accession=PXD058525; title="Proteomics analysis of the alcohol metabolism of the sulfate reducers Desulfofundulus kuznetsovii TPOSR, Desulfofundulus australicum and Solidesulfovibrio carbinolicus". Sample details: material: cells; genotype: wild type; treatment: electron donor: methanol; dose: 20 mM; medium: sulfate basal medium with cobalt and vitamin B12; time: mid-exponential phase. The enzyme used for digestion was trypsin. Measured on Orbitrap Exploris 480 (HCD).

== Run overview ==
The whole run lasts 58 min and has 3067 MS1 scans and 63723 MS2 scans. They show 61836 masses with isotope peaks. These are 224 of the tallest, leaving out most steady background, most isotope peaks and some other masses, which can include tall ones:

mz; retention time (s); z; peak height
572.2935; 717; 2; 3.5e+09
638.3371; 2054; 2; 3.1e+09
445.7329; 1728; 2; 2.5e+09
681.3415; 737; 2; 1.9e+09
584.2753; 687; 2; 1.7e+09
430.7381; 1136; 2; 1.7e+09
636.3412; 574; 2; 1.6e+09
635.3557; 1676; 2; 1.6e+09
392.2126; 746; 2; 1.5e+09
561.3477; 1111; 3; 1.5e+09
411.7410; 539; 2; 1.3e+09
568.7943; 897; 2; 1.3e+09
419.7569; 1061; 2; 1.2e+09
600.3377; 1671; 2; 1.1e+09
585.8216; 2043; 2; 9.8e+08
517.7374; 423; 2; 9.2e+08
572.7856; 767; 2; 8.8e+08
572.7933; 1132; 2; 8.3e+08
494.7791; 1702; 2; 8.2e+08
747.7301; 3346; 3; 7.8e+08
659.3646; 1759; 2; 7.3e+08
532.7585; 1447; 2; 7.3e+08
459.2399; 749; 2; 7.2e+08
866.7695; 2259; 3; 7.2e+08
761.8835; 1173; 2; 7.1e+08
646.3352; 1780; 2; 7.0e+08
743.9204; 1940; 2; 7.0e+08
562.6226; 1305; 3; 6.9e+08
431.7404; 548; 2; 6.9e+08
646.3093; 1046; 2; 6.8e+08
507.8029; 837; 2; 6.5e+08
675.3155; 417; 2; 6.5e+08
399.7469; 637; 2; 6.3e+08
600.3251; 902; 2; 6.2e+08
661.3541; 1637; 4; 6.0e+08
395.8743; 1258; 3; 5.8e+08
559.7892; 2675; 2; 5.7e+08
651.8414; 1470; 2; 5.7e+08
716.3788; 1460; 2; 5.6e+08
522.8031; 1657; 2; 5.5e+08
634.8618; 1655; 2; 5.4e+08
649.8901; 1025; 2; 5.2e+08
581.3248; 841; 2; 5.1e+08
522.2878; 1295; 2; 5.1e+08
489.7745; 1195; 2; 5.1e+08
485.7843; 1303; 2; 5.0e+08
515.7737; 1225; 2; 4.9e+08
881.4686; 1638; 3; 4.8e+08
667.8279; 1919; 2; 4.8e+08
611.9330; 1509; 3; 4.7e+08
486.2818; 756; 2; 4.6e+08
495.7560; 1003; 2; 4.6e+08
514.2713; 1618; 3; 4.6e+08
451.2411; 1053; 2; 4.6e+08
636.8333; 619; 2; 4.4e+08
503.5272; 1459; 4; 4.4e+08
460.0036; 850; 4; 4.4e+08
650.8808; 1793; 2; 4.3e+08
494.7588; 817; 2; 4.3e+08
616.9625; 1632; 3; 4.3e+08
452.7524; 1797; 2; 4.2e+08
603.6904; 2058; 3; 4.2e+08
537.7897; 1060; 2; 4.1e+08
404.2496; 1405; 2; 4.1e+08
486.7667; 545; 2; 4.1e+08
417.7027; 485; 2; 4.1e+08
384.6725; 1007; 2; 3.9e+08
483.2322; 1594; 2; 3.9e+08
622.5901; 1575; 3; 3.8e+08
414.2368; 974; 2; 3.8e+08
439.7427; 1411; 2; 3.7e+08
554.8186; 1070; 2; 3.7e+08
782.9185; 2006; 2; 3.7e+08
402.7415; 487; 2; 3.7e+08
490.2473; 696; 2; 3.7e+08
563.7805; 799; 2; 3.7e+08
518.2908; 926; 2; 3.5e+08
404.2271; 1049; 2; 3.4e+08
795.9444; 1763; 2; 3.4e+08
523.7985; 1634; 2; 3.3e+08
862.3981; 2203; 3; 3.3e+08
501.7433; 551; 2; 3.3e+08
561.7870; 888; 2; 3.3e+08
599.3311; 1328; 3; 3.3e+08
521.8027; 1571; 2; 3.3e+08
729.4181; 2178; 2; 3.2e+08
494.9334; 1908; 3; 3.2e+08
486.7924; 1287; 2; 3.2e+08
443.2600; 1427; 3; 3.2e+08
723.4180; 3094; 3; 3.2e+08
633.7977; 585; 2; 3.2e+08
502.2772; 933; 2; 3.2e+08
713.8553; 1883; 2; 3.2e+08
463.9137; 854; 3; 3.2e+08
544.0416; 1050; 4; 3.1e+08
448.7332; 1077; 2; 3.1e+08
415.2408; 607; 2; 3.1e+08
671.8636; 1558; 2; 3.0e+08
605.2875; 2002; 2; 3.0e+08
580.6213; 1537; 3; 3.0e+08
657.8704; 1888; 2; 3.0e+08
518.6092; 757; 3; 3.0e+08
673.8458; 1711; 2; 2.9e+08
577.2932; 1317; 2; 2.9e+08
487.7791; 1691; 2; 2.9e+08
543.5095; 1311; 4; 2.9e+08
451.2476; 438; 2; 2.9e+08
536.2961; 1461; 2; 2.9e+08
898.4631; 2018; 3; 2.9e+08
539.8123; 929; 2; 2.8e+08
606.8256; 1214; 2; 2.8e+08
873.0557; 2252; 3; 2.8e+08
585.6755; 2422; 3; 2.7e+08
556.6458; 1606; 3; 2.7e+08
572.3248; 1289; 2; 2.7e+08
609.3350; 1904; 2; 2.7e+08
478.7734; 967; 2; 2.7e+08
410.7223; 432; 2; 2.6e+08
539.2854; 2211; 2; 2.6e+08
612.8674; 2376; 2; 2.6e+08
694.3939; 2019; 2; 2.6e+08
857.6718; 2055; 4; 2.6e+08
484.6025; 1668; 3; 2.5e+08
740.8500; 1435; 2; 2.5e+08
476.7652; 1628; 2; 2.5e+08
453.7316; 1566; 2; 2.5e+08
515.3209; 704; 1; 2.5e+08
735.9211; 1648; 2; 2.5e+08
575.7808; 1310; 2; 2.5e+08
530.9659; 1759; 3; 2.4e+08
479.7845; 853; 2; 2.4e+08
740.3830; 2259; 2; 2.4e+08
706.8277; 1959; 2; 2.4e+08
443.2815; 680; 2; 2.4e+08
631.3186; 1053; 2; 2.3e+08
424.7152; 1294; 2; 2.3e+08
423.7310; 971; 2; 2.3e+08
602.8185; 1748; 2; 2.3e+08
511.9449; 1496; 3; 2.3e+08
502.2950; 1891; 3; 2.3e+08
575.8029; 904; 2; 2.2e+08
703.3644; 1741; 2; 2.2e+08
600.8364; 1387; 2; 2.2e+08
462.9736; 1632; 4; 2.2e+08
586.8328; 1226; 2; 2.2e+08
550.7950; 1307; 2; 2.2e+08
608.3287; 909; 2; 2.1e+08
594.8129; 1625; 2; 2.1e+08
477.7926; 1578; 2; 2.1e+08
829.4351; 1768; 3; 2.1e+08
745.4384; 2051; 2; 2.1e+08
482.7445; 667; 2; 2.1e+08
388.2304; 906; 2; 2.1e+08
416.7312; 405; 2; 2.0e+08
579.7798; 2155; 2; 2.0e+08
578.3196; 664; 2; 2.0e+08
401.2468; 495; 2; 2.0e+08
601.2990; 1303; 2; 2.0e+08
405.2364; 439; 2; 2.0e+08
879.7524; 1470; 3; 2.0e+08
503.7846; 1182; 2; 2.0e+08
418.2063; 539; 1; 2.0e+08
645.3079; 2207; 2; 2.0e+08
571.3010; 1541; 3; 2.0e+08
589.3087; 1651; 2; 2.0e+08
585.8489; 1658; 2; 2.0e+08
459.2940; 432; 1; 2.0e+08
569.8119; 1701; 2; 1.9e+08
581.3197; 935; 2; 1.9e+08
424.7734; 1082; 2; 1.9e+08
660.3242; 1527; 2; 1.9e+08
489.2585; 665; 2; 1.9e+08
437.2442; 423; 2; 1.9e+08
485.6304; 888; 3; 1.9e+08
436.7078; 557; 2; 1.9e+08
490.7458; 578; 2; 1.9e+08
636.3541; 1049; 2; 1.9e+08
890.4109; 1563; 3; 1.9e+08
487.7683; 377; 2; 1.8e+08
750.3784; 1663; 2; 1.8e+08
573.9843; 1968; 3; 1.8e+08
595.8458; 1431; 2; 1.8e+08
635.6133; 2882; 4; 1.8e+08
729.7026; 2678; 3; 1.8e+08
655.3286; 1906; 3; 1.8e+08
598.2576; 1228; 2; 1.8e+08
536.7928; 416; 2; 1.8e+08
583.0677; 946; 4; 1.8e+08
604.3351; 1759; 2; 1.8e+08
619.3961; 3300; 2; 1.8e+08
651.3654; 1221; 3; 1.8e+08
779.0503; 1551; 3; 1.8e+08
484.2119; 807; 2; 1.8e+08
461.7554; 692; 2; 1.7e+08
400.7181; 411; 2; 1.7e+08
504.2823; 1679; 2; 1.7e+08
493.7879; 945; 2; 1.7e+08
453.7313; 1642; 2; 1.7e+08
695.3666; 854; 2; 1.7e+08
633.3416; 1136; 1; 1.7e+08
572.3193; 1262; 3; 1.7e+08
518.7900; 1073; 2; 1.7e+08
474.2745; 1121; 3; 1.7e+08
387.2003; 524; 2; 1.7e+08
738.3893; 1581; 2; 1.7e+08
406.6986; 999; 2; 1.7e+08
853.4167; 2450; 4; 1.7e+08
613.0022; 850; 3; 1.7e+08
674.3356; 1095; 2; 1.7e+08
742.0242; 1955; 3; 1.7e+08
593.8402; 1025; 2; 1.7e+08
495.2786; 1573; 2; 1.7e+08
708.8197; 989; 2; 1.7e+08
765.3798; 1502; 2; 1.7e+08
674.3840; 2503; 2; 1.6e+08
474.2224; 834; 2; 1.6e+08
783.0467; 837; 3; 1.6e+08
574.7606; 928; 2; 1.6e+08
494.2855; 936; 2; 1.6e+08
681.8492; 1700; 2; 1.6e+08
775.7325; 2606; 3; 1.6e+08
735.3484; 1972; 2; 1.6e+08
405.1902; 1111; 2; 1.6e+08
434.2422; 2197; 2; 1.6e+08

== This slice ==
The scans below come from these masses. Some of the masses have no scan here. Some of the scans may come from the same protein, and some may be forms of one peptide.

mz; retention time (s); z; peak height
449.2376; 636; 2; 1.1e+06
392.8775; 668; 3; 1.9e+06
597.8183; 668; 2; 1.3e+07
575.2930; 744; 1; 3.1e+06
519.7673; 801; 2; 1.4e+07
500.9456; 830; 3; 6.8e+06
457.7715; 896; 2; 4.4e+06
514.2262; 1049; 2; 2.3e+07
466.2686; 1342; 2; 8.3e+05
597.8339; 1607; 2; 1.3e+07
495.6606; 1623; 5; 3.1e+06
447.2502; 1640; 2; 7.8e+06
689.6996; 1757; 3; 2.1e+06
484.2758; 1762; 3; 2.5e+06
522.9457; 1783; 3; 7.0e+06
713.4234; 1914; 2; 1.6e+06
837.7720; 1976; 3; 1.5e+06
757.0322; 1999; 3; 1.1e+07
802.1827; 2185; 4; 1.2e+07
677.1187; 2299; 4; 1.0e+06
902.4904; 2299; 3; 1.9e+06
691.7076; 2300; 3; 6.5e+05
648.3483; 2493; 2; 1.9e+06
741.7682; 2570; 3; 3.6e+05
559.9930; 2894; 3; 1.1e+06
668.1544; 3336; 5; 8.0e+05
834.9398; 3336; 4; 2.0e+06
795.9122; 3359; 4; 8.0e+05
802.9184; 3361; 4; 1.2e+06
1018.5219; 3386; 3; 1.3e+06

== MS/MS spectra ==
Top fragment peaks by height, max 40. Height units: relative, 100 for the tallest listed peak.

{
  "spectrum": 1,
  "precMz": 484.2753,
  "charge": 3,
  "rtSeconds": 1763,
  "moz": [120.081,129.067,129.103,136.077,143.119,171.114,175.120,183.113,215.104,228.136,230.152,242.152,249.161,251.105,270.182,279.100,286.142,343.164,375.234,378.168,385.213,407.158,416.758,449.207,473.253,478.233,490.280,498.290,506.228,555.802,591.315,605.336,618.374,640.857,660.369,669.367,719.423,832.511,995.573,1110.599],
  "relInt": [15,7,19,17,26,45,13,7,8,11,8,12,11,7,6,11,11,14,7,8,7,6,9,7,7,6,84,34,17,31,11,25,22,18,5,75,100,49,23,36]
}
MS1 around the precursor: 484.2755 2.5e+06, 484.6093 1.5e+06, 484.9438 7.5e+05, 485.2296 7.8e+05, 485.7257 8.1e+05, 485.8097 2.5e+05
Suggested sequence: LGAVDYITKPFAR
Confidence in the match: very high, 99%
Peak labels: 175.12 (y1 +R), 490.28 (y4 +PFA), 618.37 (y5 +K), 719.42 (y6 +T), 832.51 (y7 +I), 416.76 (y7^2), 995.57 (y8 +Y), 498.29 (y8^2), 1110.60 (y9 +D), 555.80 (y9^2), 605.34 (y10^2 +V), 640.86 (y11^2 +A), 669.37 (y12^2 +G), 171.11 (b2 +LG), 242.15 (b3 +A), 473.25 (y4-17), 660.37 (y12-18^2), 143.12 (a2), 129.07 (internal-GA), 215.10 (internal-VD), 228.14 (internal-GAV), 230.15 (internal-TK), 251.11 (internal-DY-28), 279.10 (internal-DY), 286.14 (internal-AVD), 343.16 (internal-GAVD), 378.17 (internal-VDY), 449.21 (internal-AVDY), 120.08 (immonium F), 136.08 (immonium Y)

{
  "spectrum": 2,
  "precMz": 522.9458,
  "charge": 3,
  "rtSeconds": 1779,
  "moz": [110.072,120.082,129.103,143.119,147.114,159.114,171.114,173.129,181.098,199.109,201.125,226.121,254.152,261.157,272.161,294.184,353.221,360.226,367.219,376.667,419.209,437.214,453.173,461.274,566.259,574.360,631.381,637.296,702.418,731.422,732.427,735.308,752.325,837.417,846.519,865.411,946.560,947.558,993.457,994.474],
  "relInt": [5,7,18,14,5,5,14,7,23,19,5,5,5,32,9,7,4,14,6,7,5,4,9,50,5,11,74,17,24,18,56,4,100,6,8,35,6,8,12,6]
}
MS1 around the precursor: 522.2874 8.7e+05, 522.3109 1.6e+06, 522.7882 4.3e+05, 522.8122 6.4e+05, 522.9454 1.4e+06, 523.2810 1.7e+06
Suggested sequence: DAEHALDLAGITVNK
Confidence in the match: very high, 98%
Peak labels: 147.11 (y1 +K), 261.16 (y2 +N), 360.23 (y3 +V), 461.27 (y4 +T), 574.36 (y5 +I), 631.38 (y6 +G), 702.42 (y7 +A), 453.17 (b4), 637.30 (b6 +AL), 752.33 (b7 +D), 376.67 (b7^2), 865.41 (b8 +L), 129.10 (y1-18), 837.42 (a8), 143.12 (internal-GI-28), 171.11 (internal-GI), 173.13 (internal-TV-28), 201.13 (internal-TV), 254.15 (internal-GIT-18), 272.16 (internal-GIT), 437.21 (internal-HALD), 110.07 (immonium H)

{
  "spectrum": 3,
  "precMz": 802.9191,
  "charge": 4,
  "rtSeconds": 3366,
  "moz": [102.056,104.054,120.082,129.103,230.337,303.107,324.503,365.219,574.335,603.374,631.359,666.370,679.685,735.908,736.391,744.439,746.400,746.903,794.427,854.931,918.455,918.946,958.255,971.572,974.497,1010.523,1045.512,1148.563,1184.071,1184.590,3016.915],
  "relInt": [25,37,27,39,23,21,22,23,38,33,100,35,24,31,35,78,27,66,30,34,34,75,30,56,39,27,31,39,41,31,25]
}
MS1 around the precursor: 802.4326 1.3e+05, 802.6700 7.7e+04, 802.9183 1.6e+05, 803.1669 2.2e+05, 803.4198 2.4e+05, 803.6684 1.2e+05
Suggested sequence: RLPHVPDGAFIQMEDEIASMGAVIGASLAGR
Confidence in the match: low, 60%
Also possible: another sequence or form, low, 40%
Peak labels: 574.34 (y6), 631.36 (y7 +G), 744.44 (y8 +I), 971.57 (y11 +GAV), 603.37 (b5), 666.37 (b12^2), 918.46 (b16^2), 1010.52 (b18^2 +IA), 1045.51 (b19-17^2), 102.06 (immonium E), 104.05 (immonium M), 120.08 (immonium F)

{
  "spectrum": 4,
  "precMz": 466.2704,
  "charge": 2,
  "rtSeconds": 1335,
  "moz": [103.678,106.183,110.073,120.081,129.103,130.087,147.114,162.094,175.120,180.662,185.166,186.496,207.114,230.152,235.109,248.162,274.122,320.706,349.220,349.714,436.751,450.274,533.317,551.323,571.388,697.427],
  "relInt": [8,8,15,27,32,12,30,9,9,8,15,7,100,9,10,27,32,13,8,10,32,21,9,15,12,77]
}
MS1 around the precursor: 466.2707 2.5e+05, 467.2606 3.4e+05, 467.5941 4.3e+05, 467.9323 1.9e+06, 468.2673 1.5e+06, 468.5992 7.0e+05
Suggested sequence: no reliable match

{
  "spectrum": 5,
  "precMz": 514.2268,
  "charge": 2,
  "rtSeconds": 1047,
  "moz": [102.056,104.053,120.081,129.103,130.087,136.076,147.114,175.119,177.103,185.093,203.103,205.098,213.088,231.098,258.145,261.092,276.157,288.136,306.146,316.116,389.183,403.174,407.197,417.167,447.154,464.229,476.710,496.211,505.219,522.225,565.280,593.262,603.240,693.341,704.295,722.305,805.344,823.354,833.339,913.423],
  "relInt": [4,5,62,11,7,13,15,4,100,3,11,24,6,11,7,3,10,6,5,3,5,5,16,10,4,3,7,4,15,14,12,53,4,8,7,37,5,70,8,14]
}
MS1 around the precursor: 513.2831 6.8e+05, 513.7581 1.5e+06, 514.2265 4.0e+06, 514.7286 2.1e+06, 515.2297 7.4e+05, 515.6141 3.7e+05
Suggested sequence: GFTEADMEK
Confidence in the match: very high, 99%
Peak labels: 147.11 (y1 +K), 276.16 (y2 +E), 407.20 (y3 +M), 522.23 (y4 +D), 593.26 (y5 +A), 722.31 (y6 +E), 823.35 (y7 +T), 205.10 (b2 +GF), 306.15 (b3 +T), 129.10 (y1-18), 130.09 (y1-17), 258.15 (y2-18), 389.18 (y3-18), 704.30 (y6-18), 805.34 (y7-18), 403.17 (y7-18^2), 476.71 (y8-18^2), 288.14 (b3-18), 603.24 (b6-18), 177.10 (a2), 505.22 (prec-18^2), 203.10 (internal-TE-28), 213.09 (internal-TE-18), 231.10 (internal-TE), 261.09 (internal-ME), 316.12 (internal-EAD), 447.15 (internal-EADM), 102.06 (immonium E), 104.05 (immonium M), 120.08 (immonium F)
Likely also present: IGYQTMTGR, charge 2, m/z 513.76; its peaks: 175.12 (y1), 464.23 (y4), 565.28 (y5), 693.34 (y6), 913.42 (y8)

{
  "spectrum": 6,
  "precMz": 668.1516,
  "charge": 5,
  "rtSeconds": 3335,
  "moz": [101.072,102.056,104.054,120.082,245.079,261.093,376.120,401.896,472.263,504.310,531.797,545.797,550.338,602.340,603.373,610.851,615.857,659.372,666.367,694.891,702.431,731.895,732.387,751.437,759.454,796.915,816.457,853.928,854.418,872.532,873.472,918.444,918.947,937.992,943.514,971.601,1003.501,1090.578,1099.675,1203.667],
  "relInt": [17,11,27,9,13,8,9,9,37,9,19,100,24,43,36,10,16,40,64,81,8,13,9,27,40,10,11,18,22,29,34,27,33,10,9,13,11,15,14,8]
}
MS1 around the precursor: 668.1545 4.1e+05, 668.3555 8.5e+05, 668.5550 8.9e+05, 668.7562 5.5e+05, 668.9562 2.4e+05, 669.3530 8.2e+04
Suggested sequence: RLPHVPDGAFIQMEDEIASMGAVIGASLAGRK
Confidence in the match: very high, 99%
Peak labels: 702.43 (y7), 759.45 (y8 +G), 872.53 (y9 +I), 971.60 (y10 +V), 1099.68 (y12 +GA), 550.34 (y12^2), 615.86 (y13^2 +M), 659.37 (y14^2 +S), 694.89 (y15^2 +A), 751.44 (y16^2 +I), 873.47 (y18^2 +DE), 937.99 (y19^2 +E), 1003.50 (y20^2 +M), 504.31 (b4), 603.37 (b5 +V), 943.51 (b9), 472.26 (b9^2), 1090.58 (b10 +F), 545.80 (b10^2), 1203.67 (b11 +I), 602.34 (b11^2), 401.90 (b11^3), 666.37 (b12^2 +Q), 731.90 (b13^2 +M), 853.93 (b15^2 +ED), 918.44 (b16^2 +E), 245.08 (internal-ED), 261.09 (internal-ME), 376.12 (internal-MED), 101.07 (immonium Q), 102.06 (immonium E), 104.05 (immonium M), 120.08 (immonium F), 918.95 (b16^2 isotope)

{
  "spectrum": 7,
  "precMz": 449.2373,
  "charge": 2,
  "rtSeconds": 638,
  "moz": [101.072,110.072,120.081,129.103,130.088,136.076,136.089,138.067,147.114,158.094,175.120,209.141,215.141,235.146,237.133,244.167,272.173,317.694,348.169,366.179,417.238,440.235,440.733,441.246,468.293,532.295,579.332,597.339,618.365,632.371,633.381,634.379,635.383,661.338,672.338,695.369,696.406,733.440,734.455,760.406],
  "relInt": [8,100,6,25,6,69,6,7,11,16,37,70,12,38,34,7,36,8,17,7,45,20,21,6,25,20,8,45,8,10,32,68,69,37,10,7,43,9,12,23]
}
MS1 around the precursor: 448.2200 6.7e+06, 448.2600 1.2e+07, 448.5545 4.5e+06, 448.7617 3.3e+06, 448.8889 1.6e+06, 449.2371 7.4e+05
Suggested sequence: HVEPM[+15.9949]LR
Confidence in the match: very high, 99%
Peak labels: 175.12 (y1 +R), 532.30 (y4 +PM[+15.9949]L), 661.34 (y5 +E), 760.41 (y6 +V), 237.13 (b2 +HV), 366.18 (b3 +E), 158.09 (y1-17), 468.29 (y4-64), 597.34 (y5-64), 696.41 (y6-64), 348.17 (b3-18), 209.14 (a2), 417.24 (prec-64^2), 440.24 (prec-18^2), 110.07 (immonium H), 440.73 (prec-18^2 isotope)

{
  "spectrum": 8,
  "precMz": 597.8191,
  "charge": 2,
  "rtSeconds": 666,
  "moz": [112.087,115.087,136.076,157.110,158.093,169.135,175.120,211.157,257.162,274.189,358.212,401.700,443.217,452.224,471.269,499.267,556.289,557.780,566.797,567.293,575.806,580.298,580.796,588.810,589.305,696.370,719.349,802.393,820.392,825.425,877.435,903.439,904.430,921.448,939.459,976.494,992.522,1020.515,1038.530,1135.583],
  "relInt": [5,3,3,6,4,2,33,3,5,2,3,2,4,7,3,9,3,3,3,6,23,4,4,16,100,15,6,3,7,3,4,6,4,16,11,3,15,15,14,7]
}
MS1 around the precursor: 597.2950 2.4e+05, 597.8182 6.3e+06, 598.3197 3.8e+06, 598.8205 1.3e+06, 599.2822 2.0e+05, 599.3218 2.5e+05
Suggested sequence: RVNEGYTTVR
Confidence in the match: very high, 99%
Peak labels: 175.12 (y1 +R), 274.19 (y2 +V), 696.37 (y6), 825.43 (y7 +E), 939.46 (y8 +N), 1038.53 (y9 +V), 499.27 (b4), 556.29 (b5 +G), 719.35 (b6 +Y), 820.39 (b7 +T), 921.45 (b8 +T), 1020.52 (b9 +V), 157.11 (y1-18), 158.09 (y1-17), 257.16 (y2-17), 358.21 (y3-17), 802.39 (b7-18), 401.70 (b7-18^2), 903.44 (b8-18), 904.43 (b8-17), 452.22 (b8-18^2), 471.27 (a4), 992.52 (a9), 588.81 (prec-18^2), 589.31 (prec-17^2), 112.09 (immonium R-17), 136.08 (immonium Y)

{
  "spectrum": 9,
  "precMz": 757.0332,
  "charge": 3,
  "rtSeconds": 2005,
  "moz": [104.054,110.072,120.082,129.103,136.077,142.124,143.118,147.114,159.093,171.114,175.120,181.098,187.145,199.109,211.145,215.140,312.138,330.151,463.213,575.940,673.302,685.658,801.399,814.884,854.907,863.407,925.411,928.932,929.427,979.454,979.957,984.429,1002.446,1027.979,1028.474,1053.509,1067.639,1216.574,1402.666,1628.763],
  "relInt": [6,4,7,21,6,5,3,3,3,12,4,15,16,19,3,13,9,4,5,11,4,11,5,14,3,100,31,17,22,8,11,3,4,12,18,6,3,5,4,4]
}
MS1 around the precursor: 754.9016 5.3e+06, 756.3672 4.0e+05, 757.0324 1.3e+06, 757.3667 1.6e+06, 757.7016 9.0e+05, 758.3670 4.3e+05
Suggested sequence: LTPTMPPEWYKPYEETMR
Confidence in the match: very high, 99%
Peak labels: 175.12 (y1 +R), 925.41 (y7), 463.21 (y7^2), 1402.67 (y10 +WYK), 1628.76 (y12 +PE), 814.88 (y12^2), 863.41 (y13^2 +P), 928.93 (y14^2 +M), 979.45 (y15^2 +T), 1027.98 (y16^2 +P), 685.66 (y16^3), 215.14 (b2 +LT), 1053.51 (b9), 1216.57 (b10 +Y), 854.91 (y13-17^2), 187.15 (a2), 171.11 (internal-TP-28), 181.10 (internal-TP-18), 199.11 (internal-TP), 312.14 (internal-PTM-18), 330.15 (internal-PTM), 673.30 (internal-PPEWY), 801.40 (internal-PPEWYK), 104.05 (immonium M), 136.08 (immonium Y), 159.09 (immonium W), 929.43 (y14^2 isotope), 979.96 (y15^2 isotope), 1028.47 (y16^2 isotope)

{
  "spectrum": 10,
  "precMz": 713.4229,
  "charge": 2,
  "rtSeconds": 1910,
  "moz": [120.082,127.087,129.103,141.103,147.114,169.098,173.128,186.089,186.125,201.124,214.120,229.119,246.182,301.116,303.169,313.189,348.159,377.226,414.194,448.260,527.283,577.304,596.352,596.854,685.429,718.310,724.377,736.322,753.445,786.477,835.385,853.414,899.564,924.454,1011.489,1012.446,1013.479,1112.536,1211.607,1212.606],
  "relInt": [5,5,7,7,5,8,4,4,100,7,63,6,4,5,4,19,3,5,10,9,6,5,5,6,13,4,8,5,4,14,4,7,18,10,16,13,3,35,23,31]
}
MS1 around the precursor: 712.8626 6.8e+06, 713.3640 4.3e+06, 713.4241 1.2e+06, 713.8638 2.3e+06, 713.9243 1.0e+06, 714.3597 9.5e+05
Suggested sequence: IDGQIITPSQILK
Confidence in the match: very high, 99%
Peak labels: 147.11 (y1 +K), 685.43 (y6), 786.48 (y7 +T), 899.56 (y8 +I), 229.12 (b2 +ID), 527.28 (b5 +GQI), 129.10 (y1-18), 201.12 (a2)
Likely also present: NVVTSAEFEAMVK, charge 2, m/z 712.86; its peaks: 214.12 (b2), 246.18 (y2), 313.19 (b3), 377.23 (y3), 448.26 (y4), 577.30 (y5), 724.38 (y6), 853.41 (y7), 924.45 (y8), 1011.49 (y9), 1112.54 (y10), 1211.61 (y11)

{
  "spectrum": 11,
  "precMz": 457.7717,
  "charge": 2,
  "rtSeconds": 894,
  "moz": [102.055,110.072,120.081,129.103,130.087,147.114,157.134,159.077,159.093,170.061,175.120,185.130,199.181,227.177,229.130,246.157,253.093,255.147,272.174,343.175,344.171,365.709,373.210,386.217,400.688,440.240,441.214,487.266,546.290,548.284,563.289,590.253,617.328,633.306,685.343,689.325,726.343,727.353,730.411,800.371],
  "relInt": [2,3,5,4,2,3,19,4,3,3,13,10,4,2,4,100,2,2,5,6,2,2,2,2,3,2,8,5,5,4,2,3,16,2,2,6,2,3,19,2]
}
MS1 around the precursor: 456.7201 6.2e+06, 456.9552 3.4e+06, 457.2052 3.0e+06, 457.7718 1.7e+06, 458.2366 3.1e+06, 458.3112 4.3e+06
Suggested sequence: ALLAEQAAK
Confidence in the match: very high, 99%
Peak labels: 147.11 (y1 +K), 546.29 (y5), 617.33 (y6 +A), 730.41 (y7 +L), 365.71 (y7^2), 185.13 (b2 +AL), 129.10 (y1-18), 130.09 (y1-17), 157.13 (a2), 102.06 (immonium E)

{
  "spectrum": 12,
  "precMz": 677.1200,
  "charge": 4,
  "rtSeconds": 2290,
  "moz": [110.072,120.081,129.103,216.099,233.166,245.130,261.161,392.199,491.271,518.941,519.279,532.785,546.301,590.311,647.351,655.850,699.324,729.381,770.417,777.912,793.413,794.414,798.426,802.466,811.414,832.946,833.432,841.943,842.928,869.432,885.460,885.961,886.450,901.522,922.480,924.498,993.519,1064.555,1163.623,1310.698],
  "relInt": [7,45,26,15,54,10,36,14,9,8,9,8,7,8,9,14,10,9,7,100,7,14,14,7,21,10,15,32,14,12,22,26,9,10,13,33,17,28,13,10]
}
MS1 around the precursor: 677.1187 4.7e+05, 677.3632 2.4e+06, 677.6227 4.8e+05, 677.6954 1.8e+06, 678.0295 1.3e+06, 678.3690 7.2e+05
Suggested sequence: GLIAHGFDLVSGGTDNHLVLVDLTNK
Confidence in the match: high, 90%
Peak labels: 261.16 (y2 +NK), 590.31 (y5 +DLT), 802.47 (y7 +LV), 901.52 (y8 +V), 798.43 (y15^2), 841.94 (y16^2 +S), 811.41 (b8), 924.50 (b9 +L), 129.10 (y1-18), 832.95 (y16-18^2), 833.43 (y16-17^2), 793.41 (b8-18), 1163.62 (b23-18^2), 216.10 (internal-GGT), 110.07 (immonium H), 120.08 (immonium F)
Likely also present: FLSQPFFVAAQFTGKEGR, charge 3, m/z 677.36; its peaks: 546.30 (y5), 647.35 (y6), 794.41 (y7), 922.48 (y8), 993.52 (y9), 1064.56 (y10), 1310.70 (y12)

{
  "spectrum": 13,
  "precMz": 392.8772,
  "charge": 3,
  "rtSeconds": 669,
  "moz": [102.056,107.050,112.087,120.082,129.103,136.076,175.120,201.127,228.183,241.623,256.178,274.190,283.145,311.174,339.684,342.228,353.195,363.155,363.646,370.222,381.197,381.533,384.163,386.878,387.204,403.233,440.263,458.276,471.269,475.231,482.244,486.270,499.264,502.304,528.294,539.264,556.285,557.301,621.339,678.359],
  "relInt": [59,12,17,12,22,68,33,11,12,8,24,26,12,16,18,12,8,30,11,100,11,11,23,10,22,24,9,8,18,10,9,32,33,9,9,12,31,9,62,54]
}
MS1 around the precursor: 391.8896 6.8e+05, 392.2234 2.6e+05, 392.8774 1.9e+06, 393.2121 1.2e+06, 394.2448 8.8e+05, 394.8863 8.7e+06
Suggested sequence: RVNEGYTT[-18.0106]VR
Confidence in the match: low, 45%
Also possible: RVNEGYT[-18.0106]TVR, low, 45%
These differ only in where the modification sits.
Peak labels, assuming the first: 175.12 (y1 +R), 274.19 (y2 +V), 458.28 (y4 +TT[-18.0106]), 621.34 (y5 +Y), 311.17 (y5^2), 678.36 (y6 +G), 339.68 (y6^2), 256.18 (b2 +RV), 370.22 (b3 +N), 499.26 (b4 +E), 556.29 (b5 +G), 440.26 (y4-18), 120.08 (b2-17^2), 353.20 (b3-17), 241.62 (b4-17^2), 539.26 (b5-17), 228.18 (a2), 342.23 (a3), 471.27 (a4), 528.29 (a5), 386.88 (prec-18^3), 387.20 (prec-17^3), 102.06 (immonium E), 112.09 (immonium R-17), 136.08 (immonium Y)

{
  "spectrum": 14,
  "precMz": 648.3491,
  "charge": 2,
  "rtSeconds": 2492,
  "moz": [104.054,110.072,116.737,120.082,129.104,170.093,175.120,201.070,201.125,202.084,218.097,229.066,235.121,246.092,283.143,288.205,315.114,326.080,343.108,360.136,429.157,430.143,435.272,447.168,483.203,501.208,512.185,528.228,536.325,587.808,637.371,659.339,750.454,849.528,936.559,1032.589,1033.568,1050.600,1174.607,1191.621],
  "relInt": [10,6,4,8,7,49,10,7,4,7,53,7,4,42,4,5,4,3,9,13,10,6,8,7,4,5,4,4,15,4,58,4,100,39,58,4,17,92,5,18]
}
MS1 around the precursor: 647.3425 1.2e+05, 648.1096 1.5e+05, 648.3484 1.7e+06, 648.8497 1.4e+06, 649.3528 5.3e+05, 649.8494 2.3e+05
Suggested sequence: NMNSVLTTFLR
Confidence in the match: very high, 99%
Peak labels: 175.12 (y1 +R), 288.21 (y2 +L), 435.27 (y3 +F), 536.33 (y4 +T), 637.37 (y5 +T), 750.45 (y6 +L), 849.53 (y7 +V), 936.56 (y8 +S), 1050.60 (y9 +N), 246.09 (b2 +NM), 360.14 (b3 +N), 447.17 (b4 +S), 1032.59 (y9-18), 1033.57 (y9-17), 229.07 (b2-17), 343.11 (b3-17), 429.16 (b4-18), 430.14 (b4-17), 528.23 (b5-18), 218.10 (a2), 202.08 (internal-NS), 104.05 (immonium M), 120.08 (immonium F)

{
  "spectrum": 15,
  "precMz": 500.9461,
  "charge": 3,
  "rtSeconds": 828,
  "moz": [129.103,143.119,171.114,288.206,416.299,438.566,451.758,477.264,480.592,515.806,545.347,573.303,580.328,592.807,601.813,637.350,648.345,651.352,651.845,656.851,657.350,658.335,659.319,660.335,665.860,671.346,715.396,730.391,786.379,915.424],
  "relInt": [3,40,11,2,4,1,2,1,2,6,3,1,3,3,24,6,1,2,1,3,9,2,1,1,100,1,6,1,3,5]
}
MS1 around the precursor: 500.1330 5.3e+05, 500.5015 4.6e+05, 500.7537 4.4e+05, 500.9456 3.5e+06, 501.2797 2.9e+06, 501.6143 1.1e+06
Suggested sequence: AVGNETRLDEIRK
Confidence in the match: very high, 99%
Peak labels: 416.30 (y3 +IRK), 545.35 (y4 +E), 515.81 (y8^2), 580.33 (y9^2 +E), 637.35 (y10^2 +N), 665.86 (y11^2 +G), 715.40 (y12^2 +V), 477.26 (y12^3), 171.11 (b2 +AV), 129.10 (y1-18), 656.85 (y11-18^2), 657.35 (y11-17^2), 143.12 (a2)

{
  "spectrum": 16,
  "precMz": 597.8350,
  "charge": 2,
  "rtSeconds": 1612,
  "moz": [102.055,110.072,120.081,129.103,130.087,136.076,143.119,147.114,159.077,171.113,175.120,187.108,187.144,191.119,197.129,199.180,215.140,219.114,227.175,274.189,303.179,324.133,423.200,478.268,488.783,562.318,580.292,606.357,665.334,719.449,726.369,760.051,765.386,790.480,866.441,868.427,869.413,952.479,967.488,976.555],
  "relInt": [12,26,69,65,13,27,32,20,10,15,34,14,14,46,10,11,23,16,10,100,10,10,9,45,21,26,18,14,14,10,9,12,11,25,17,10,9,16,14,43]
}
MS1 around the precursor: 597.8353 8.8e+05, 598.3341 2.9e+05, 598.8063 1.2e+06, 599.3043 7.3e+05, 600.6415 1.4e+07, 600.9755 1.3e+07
Suggested sequence: AFGEALKPSFK
Confidence in the match: very high, 99%
Peak labels: 147.11 (y1 +K), 478.27 (y4 +PSF), 606.36 (y5 +K), 719.45 (y6 +L), 790.48 (y7 +A), 976.56 (y9 +GE), 488.78 (y9^2), 562.32 (y10^2 +F), 219.11 (b2 +AF), 129.10 (y1-18), 130.09 (y1-17), 191.12 (a2), 102.06 (immonium E), 120.08 (immonium F)

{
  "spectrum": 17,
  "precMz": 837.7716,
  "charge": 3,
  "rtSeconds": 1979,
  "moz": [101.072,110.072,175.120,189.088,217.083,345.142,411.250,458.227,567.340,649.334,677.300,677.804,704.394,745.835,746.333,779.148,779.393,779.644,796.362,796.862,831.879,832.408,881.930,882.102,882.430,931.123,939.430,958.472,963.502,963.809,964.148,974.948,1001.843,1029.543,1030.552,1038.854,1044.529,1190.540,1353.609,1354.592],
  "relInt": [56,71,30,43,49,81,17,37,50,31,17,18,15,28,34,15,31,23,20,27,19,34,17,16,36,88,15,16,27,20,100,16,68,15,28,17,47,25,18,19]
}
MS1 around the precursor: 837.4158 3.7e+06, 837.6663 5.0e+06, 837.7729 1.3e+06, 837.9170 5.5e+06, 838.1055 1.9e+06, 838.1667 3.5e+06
Suggested sequence: DAEHALDLAGITVNKNTVPFETR
Confidence in the match: low, 60%
Also possible: another sequence or form, low, 40%
Peak labels: 175.12 (y1 +R), 649.33 (y5), 963.50 (y8 +NTV), 832.41 (y7-17), 110.07 (immonium H)

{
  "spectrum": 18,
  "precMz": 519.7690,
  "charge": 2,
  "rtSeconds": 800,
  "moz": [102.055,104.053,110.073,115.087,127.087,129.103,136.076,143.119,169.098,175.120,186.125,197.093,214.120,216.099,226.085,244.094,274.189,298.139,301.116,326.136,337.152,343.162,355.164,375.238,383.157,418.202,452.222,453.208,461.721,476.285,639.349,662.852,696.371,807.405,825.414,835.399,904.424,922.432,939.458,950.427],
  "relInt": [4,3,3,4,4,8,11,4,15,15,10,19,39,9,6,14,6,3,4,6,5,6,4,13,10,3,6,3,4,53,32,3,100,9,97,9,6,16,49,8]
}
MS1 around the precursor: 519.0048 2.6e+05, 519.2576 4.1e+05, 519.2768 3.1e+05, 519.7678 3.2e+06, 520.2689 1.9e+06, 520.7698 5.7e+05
Relative to scan 8, this peptide measures about 156.10 Da lighter. The peaks in common include that scan's y1, y2, y6, y7 and y8. Shifted by that mass: that scan's b4 to 343.16 (b3 here).
Suggested sequence: VNEGYTTVR
Confidence in the match: very high, 99%
Peak labels: 175.12 (y1 +R), 274.19 (y2 +V), 375.24 (y3 +T), 476.29 (y4 +T), 639.35 (y5 +Y), 696.37 (y6 +G), 825.41 (y7 +E), 939.46 (y8 +N), 214.12 (b2 +VN), 343.16 (b3 +E), 807.41 (y7-18), 922.43 (y8-17), 461.72 (y8-17^2), 197.09 (b2-17), 326.14 (b3-17), 383.16 (b4-17), 186.13 (a2), 216.10 (internal-NE-28), 226.09 (internal-NE-18), 244.09 (internal-NE), 301.12 (internal-NEG), 102.06 (immonium E), 136.08 (immonium Y)

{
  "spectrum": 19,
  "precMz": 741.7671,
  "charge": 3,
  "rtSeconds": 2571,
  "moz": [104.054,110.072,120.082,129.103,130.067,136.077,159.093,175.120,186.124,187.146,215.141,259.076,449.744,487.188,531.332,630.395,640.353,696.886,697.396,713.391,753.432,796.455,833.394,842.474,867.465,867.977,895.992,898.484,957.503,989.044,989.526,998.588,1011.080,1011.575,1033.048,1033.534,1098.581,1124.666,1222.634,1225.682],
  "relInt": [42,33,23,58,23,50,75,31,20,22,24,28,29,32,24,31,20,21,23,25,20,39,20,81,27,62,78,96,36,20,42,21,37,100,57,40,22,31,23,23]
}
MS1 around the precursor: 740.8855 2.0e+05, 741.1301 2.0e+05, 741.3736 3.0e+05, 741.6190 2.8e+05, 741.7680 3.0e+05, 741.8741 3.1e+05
Suggested sequence: TINRIDGQIITPSQILKEIA
Confidence in the match: high, 90%
Peak labels: 998.59 (y9), 215.14 (b2 +TI), 713.39 (b6), 898.48 (b8 +GQ), 449.74 (b8^2), 1011.58 (b9 +I), 1124.67 (b10 +I), 1225.68 (b11 +T), 1011.08 (b18^2), 696.89 (b13-17^2), 187.15 (a2)

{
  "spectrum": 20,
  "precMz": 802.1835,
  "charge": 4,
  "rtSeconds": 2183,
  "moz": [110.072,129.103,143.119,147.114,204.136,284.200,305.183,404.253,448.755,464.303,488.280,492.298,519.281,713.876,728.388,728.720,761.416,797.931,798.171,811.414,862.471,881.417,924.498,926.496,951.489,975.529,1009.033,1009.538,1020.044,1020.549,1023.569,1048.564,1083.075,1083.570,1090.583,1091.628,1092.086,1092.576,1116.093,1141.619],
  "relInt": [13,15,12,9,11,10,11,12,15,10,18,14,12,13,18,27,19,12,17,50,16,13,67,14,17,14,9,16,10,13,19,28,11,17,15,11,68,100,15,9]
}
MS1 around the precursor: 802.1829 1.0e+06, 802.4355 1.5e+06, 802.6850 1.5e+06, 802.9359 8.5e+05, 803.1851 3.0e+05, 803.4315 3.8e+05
Against scan 12, this peptide measures about 500.25 Da heavier. Shared peaks include that scan's b8 and b9. Moved by the same mass, divided by the ion's charge: scan 12's y2 to 761.42 (y7 here), y5 to 1090.58 (y10 here), y15^2 to 1048.56 (y20^2 here), y16^2 to 1092.09 (y21^2 here).
Suggested sequence: GLIAHGFDLVSGGTDNHLVLVDLTNKDVTGK
Confidence in the match: very high, 99%
Peak labels: 147.11 (y1 +K), 204.14 (y2 +G), 305.18 (y3 +T), 404.25 (y4 +V), 519.28 (y5 +D), 761.42 (y7 +NK), 862.47 (y8 +T), 488.28 (y9^2 +L), 1090.58 (y10 +D), 1020.04 (y19^2), 1048.56 (y20^2 +G), 1092.09 (y21^2 +S), 728.39 (y21^3), 1141.62 (y22^2 +V), 284.20 (b3 +GLI), 492.30 (b5 +AH), 811.41 (b8 +GFD), 924.50 (b9 +L), 1023.57 (b10 +V), 1009.03 (b20^2), 1116.09 (b22^2 +VD), 1020.55 (b30^3), 129.10 (y1-18), 1083.08 (y21-18^2), 1083.57 (y21-17^2), 1092.58 (b11-18), 143.12 (a2), 464.30 (a5), 797.93 (prec-17^4), 110.07 (immonium H), 728.72 (y21^3 isotope), 1009.54 (b20^2 isotope)

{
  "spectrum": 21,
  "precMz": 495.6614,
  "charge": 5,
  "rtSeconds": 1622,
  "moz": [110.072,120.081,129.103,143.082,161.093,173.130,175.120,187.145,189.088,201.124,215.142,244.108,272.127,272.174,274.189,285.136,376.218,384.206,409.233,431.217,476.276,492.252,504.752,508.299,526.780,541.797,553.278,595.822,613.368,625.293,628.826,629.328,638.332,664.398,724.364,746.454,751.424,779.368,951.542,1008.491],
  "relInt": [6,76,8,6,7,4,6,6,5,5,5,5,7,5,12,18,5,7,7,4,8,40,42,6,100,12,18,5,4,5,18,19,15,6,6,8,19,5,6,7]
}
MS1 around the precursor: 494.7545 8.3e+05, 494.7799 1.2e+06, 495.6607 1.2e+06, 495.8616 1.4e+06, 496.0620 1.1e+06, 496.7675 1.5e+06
Suggested sequence: FHVTGLTHDPLGFPT[-18.0106]SRPEEVR
Confidence in the match: very low, 25%
Also possible: FHVTGLTHDPLGFPTS[-18.0106]RPEEVR, very low, 15%; another sequence or form, low, 60%
These differ only in where the modification sits.
Peak labels, assuming the first: 175.12 (y1 +R), 274.19 (y2 +V), 629.33 (y5 +PEE), 526.78 (y9^2), 628.83 (y11^2 +GF), 285.14 (b2 +FH), 384.21 (b3 +V), 1008.49 (b9), 504.75 (b9^2), 553.28 (b10^2 +P), 638.33 (b12^2 +LG), 492.25 (prec-17^5), 173.13 (internal-VT-28), 187.15 (internal-LT-28), 201.12 (internal-VT), 215.14 (internal-LT), 110.07 (immonium H), 120.08 (immonium F)

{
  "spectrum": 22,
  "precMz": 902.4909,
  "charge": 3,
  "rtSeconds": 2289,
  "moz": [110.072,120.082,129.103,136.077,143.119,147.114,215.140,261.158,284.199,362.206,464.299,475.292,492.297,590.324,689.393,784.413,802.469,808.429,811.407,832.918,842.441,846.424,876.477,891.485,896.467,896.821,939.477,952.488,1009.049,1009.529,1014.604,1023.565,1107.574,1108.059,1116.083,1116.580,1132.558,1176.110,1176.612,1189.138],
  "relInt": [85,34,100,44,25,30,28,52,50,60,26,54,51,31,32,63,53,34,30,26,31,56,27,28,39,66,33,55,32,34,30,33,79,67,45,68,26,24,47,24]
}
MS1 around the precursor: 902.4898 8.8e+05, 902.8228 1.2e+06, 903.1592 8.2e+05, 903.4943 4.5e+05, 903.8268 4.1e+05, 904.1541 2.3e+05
Same neutral mass as scan 12, in a different charge state and at about the same time. Recurring here: that scan's b8, y2, y5 and y7.
Suggested sequence: GLIAHGFDLVSGGTDNHLVLVDLTNK
Confidence in the match: very high, 99%
Peak labels: 147.11 (y1 +K), 261.16 (y2 +N), 362.21 (y3 +T), 475.29 (y4 +L), 590.32 (y5 +D), 689.39 (y6 +V), 802.47 (y7 +L), 1014.60 (y9 +LV), 891.49 (y17^2), 1107.57 (y21^2), 1176.11 (y22^2 +H), 284.20 (b3 +GLI), 492.30 (b5 +AH), 811.41 (b8 +GFD), 1023.57 (b10 +LV), 846.42 (b17^2), 952.49 (b19^2 +LV), 1009.05 (b20^2 +L), 1116.08 (b22^2 +VD), 129.10 (y1-18), 143.12 (a2), 464.30 (a5), 896.47 (prec-18^3), 896.82 (prec-17^3), 215.14 (internal-LT), 110.07 (immonium H), 120.08 (immonium F), 1116.58 (b22^2 isotope), 1176.61 (y22^2 isotope)

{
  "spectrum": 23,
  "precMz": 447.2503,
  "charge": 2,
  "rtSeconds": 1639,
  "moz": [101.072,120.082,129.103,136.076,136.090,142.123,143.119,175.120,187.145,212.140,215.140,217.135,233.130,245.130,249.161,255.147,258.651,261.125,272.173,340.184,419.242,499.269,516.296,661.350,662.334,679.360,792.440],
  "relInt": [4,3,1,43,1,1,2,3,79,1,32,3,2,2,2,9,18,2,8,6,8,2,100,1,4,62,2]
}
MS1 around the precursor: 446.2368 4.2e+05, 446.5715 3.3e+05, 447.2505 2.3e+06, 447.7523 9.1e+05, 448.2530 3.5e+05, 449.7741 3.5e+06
Suggested sequence: TLYPFPR
Confidence in the match: very high, 99%
Peak labels: 175.12 (y1 +R), 272.17 (y2 +P), 419.24 (y3 +F), 516.30 (y4 +P), 258.65 (y4^2), 679.36 (y5 +Y), 340.18 (y5^2), 792.44 (y6 +L), 215.14 (b2 +TL), 255.15 (y2-17), 499.27 (y4-17), 662.33 (y5-17), 187.15 (a2), 217.14 (internal-PF-28), 233.13 (internal-YP-28), 245.13 (internal-PF), 261.13 (internal-YP), 120.08 (immonium F), 136.08 (immonium Y)

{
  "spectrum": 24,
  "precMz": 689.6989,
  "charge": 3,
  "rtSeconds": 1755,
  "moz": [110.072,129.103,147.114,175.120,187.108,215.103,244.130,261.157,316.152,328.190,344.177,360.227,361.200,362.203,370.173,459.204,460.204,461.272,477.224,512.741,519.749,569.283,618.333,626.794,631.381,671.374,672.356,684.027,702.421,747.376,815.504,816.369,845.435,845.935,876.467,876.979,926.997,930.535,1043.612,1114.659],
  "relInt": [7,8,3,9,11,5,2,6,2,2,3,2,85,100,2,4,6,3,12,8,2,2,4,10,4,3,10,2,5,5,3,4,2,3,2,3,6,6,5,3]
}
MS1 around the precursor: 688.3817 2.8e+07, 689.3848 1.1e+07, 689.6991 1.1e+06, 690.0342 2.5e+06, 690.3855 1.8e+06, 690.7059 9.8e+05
Compared with scan 2, the neutral mass is about 500.26 Da heavier. The peaks in common include that scan's y1, y2, y3, y4, y6 and y7. Shifted by that mass, divided by the ion's charge: scan 2's b7^2 to 626.79 (b12^2 here).
Suggested sequence: DVTGKDAEHALDLAGITVNK
Confidence in the match: very high, 99%
Peak labels: 147.11 (y1 +K), 261.16 (y2 +N), 360.23 (y3 +V), 461.27 (y4 +T), 631.38 (y6 +GI), 702.42 (y7 +A), 815.50 (y8 +L), 930.54 (y9 +D), 1043.61 (y10 +L), 1114.66 (y11 +A), 876.47 (y17^2), 927.00 (y18^2 +T), 618.33 (y18^3), 215.10 (b2 +DV), 316.15 (b3 +T), 816.37 (b8), 477.22 (b9^2 +H), 512.74 (b10^2 +A), 569.28 (b11^2 +L), 626.79 (b12^2 +D), 747.38 (b15^2 +LAG), 129.10 (y1-18), 244.13 (y2-17), 845.44 (b17-18^2), 845.94 (b17-17^2), 187.11 (a2), 684.03 (prec-17^3), 110.07 (immonium H)

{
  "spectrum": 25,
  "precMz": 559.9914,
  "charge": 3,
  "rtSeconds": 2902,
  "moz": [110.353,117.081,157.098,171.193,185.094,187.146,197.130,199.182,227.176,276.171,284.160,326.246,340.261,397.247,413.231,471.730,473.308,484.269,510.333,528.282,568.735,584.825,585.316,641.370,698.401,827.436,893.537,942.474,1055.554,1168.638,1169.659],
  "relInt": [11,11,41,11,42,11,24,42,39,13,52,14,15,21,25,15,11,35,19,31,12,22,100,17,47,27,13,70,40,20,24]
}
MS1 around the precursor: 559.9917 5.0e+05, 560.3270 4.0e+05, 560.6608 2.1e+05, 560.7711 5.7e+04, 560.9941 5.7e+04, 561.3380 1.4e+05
Suggested sequence: SPVILLLDEITAHTR
Confidence in the match: very high, 99%
Peak labels: 276.17 (y2 +TR), 413.23 (y3 +H), 484.27 (y4 +A), 585.32 (y5 +T), 698.40 (y6 +I), 827.44 (y7 +E), 942.47 (y8 +D), 1055.55 (y9 +L), 528.28 (y9^2), 1168.64 (y10 +L), 584.83 (y10^2), 641.37 (y11^2 +L), 185.09 (b2 +SP), 284.16 (b3 +V), 397.25 (b4 +I), 510.33 (b5 +L), 157.10 (a2), 197.13 (internal-PV), 199.18 (internal-IL-28), 227.18 (internal-IL), 326.25 (internal-VIL), 340.26 (internal-ILL)

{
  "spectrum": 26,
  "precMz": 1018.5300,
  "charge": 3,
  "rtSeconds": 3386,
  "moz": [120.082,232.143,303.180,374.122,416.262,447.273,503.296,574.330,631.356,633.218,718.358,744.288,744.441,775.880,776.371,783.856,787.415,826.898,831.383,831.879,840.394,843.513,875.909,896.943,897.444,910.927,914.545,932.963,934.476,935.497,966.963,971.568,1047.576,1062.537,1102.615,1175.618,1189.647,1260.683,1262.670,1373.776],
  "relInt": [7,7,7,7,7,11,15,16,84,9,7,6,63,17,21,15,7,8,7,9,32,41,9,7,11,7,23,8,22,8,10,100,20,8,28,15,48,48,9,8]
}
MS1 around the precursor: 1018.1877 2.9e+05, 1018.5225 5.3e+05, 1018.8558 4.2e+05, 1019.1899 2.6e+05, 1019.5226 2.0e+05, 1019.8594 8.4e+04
Suggested sequence: LPHVPDGAFIQMEDEIASMGAVIGASLAGR selected as M+1
Confidence in the match: high, 90%
Peak labels: 232.14 (y2 +GR), 303.18 (y3 +A), 416.26 (y4 +L), 503.30 (y5 +S), 574.33 (y6 +A), 631.36 (y7 +G), 744.44 (y8 +I), 843.51 (y9 +V), 914.55 (y10 +A), 971.57 (y11 +G), 1102.62 (y12 +M), 1189.65 (y13 +S), 1260.68 (y14 +A), 1373.78 (y15 +I), 447.27 (b4), 787.42 (b8), 934.48 (b9 +F), 1047.58 (b10 +I), 1175.62 (b11 +Q), 718.36 (b13^2 +ME), 775.88 (b14^2 +D), 840.39 (b15^2 +E), 896.94 (b16^2 +I), 831.38 (b15-18^2), 831.88 (b15-17^2), 966.96 (b18-18^2), 374.12 (internal-EDE), 120.08 (immonium F), 897.44 (b16^2 isotope)

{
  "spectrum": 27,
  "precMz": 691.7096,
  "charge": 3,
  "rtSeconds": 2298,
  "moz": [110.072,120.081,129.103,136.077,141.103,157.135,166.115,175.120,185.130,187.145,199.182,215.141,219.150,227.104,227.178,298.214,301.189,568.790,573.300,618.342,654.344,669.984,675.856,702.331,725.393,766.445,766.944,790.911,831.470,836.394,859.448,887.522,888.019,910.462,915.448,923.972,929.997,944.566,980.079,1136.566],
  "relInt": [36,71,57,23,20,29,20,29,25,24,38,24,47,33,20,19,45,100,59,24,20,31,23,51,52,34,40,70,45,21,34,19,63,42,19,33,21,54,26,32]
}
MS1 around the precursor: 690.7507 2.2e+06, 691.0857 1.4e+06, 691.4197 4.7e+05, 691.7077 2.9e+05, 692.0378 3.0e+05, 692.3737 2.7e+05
Suggested sequence: LLEHMVDTVLYLEGERR
Confidence in the match: high, 90%
Peak labels: 175.12 (y1 +R), 166.12 (y2^2 +R), 618.34 (y10^2), 675.86 (y11^2 +D), 725.39 (y12^2 +V), 790.91 (y13^2 +M), 859.45 (y14^2 +H), 573.30 (y14^3), 923.97 (y15^2 +E), 227.18 (b2 +LL), 915.45 (y15-17^2), 199.18 (a2), 110.07 (immonium H), 136.08 (immonium Y)

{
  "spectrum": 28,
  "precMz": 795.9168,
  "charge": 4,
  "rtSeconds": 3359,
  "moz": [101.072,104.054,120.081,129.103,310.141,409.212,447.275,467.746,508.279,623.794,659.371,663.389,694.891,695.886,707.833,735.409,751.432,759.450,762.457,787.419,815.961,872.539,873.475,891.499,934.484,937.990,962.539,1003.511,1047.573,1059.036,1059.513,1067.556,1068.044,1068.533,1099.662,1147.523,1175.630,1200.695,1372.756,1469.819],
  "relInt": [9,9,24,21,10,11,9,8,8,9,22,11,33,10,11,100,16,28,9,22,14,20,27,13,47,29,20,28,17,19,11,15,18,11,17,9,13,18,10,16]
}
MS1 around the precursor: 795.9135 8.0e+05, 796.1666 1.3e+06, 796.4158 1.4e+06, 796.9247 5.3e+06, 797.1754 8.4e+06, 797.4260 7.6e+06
Against scan 6, this peptide measures about 156.08 Da lighter. The peaks in common include scan 6's y9, y12, y14^2, y15^2, y16^2, y18^2, y19^2 and y20^2. Moved by the same mass, divided by the ion's charge: that scan's b9 to 787.42 (b8 here), b10 to 934.48 (b9 here), b10^2 to 467.75 (b9^2 here), b11 to 1047.57 (b10 here).
Suggested sequence: LPHVPDGAFIQMEDEIASMGAVIGASLAGRK
Confidence in the match: high, 90%
Peak labels: 759.45 (y8), 872.54 (y9 +I), 1099.66 (y12 +GAV), 659.37 (y14^2 +SM), 694.89 (y15^2 +A), 751.43 (y16^2 +I), 815.96 (y17^2 +E), 873.48 (y18^2 +D), 937.99 (y19^2 +E), 1003.51 (y20^2 +M), 1067.56 (y21^2 +Q), 447.28 (b4), 787.42 (b8), 934.48 (b9 +F), 467.75 (b9^2), 1047.57 (b10 +I), 1175.63 (b11 +Q), 129.10 (y1-18), 1059.04 (y21-17^2), 101.07 (immonium Q), 104.05 (immonium M), 120.08 (immonium F)

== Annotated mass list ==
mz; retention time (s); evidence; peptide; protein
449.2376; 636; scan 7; HVEPM[+15.9949]LR; 2-oxoacid:acceptor oxidoreductase subunit alpha (A0A4P6HJK0)
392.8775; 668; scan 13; RVNEGYTT[-18.0106]VR (site uncertain); 2-oxoacid:acceptor oxidoreductase subunit alpha (A0A4P6HJK0)
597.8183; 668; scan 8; RVNEGYTTVR; 2-oxoacid:acceptor oxidoreductase subunit alpha (A0A4P6HJK0)
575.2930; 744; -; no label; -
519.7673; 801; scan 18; VNEGYTTVR; 2-oxoacid:acceptor oxidoreductase subunit alpha (A0A4P6HJK0)
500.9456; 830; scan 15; AVGNETRLDEIRK; glyA
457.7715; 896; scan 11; ALLAEQAAK; Histidine kinase (A0A4P6HGZ4)
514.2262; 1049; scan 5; GFTEADMEK; glyA
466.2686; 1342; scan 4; no label; -
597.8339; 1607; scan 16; AFGEALKPSFK; glyA
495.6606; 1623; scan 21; FHVTGLTHDPLGFPT[-18.0106]SRPEEVR (only a guess); 2-oxoacid:acceptor oxidoreductase subunit alpha (A0A4P6HJK0), if the peptide is right
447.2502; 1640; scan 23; TLYPFPR; 2-oxoacid:acceptor oxidoreductase subunit alpha (A0A4P6HJK0)
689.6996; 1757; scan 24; DVTGKDAEHALDLAGITVNK; glyA
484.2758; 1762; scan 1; LGAVDYITKPFAR; Histidine kinase (A0A4P6HGZ4)
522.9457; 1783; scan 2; DAEHALDLAGITVNK; glyA
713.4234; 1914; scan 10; IDGQIITPSQILK; 2-oxoacid:acceptor oxidoreductase subunit alpha (A0A4P6HJK0)
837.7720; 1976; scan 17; DAEHALDLAGITVNKNTVPFETR (uncertain); glyA, if the peptide is right
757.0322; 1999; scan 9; LTPTMPPEWYKPYEETMR; 2-oxoacid:acceptor oxidoreductase subunit alpha (A0A4P6HJK0)
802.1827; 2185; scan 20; GLIAHGFDLVSGGTDNHLVLVDLTNKDVTGK; glyA
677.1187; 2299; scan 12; GLIAHGFDLVSGGTDNHLVLVDLTNK; glyA
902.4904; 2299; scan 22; GLIAHGFDLVSGGTDNHLVLVDLTNK; glyA
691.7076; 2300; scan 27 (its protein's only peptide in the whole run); LLEHMVDTVLYLEGERR; radA (rests on one peptide)
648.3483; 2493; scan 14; NMNSVLTTFLR; Histidine kinase (A0A4P6HGZ4)
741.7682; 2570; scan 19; TINRIDGQIITPSQILKEIA; 2-oxoacid:acceptor oxidoreductase subunit alpha (A0A4P6HJK0)
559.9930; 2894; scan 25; SPVILLLDEITAHTR; 2-oxoacid:acceptor oxidoreductase subunit alpha (A0A4P6HJK0)
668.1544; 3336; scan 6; RLPHVPDGAFIQMEDEIASMGAVIGASLAGRK; 2-oxoacid:acceptor oxidoreductase subunit alpha (A0A4P6HJK0)
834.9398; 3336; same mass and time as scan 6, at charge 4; RLPHVPDGAFIQMEDEIASMGAVIGASLAGRK; 2-oxoacid:acceptor oxidoreductase subunit alpha (A0A4P6HJK0)
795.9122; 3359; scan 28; LPHVPDGAFIQMEDEIASMGAVIGASLAGRK; 2-oxoacid:acceptor oxidoreductase subunit alpha (A0A4P6HJK0)
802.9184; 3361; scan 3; RLPHVPDGAFIQMEDEIASMGAVIGASLAGR (uncertain); 2-oxoacid:acceptor oxidoreductase subunit alpha (A0A4P6HJK0), if the peptide is right
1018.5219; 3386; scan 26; LPHVPDGAFIQMEDEIASMGAVIGASLAGR selected as M+1; 2-oxoacid:acceptor oxidoreductase subunit alpha (A0A4P6HJK0)

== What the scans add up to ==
- Scans 1, 11 and 14: 3 peptides of Histidine kinase (C3Y92_01660, A0A4P6HGZ4, Solidesulfovibrio carbinolicus). These scans cover residues 109-121, 140-148 and 237-247 of its 382 residues.
- Scans 2, 5, 12, 15, 16, 20, 22 and 24: 7 peptides of Serine hydroxymethyltransferase (glyA, A0A4P6HII6, Solidesulfovibrio carbinolicus). These scans cover residues 269-279, 295-340, 367-375 and 386-398 of its 412 residues. Scan 17 may belong here too.
- Scans 6, 7, 8, 9, 10, 13, 18, 19, 23, 25, 26 and 28: 11 peptides of 2-oxoacid:acceptor oxidoreductase subunit alpha (C3Y92_08655, A0A4P6HJK0, Solidesulfovibrio carbinolicus). These scans cover residues 49-80, 170-184, 201-218, 316-322, 324-330 and 351-380 of its 380 residues. Scans 3 and 21 may belong here too.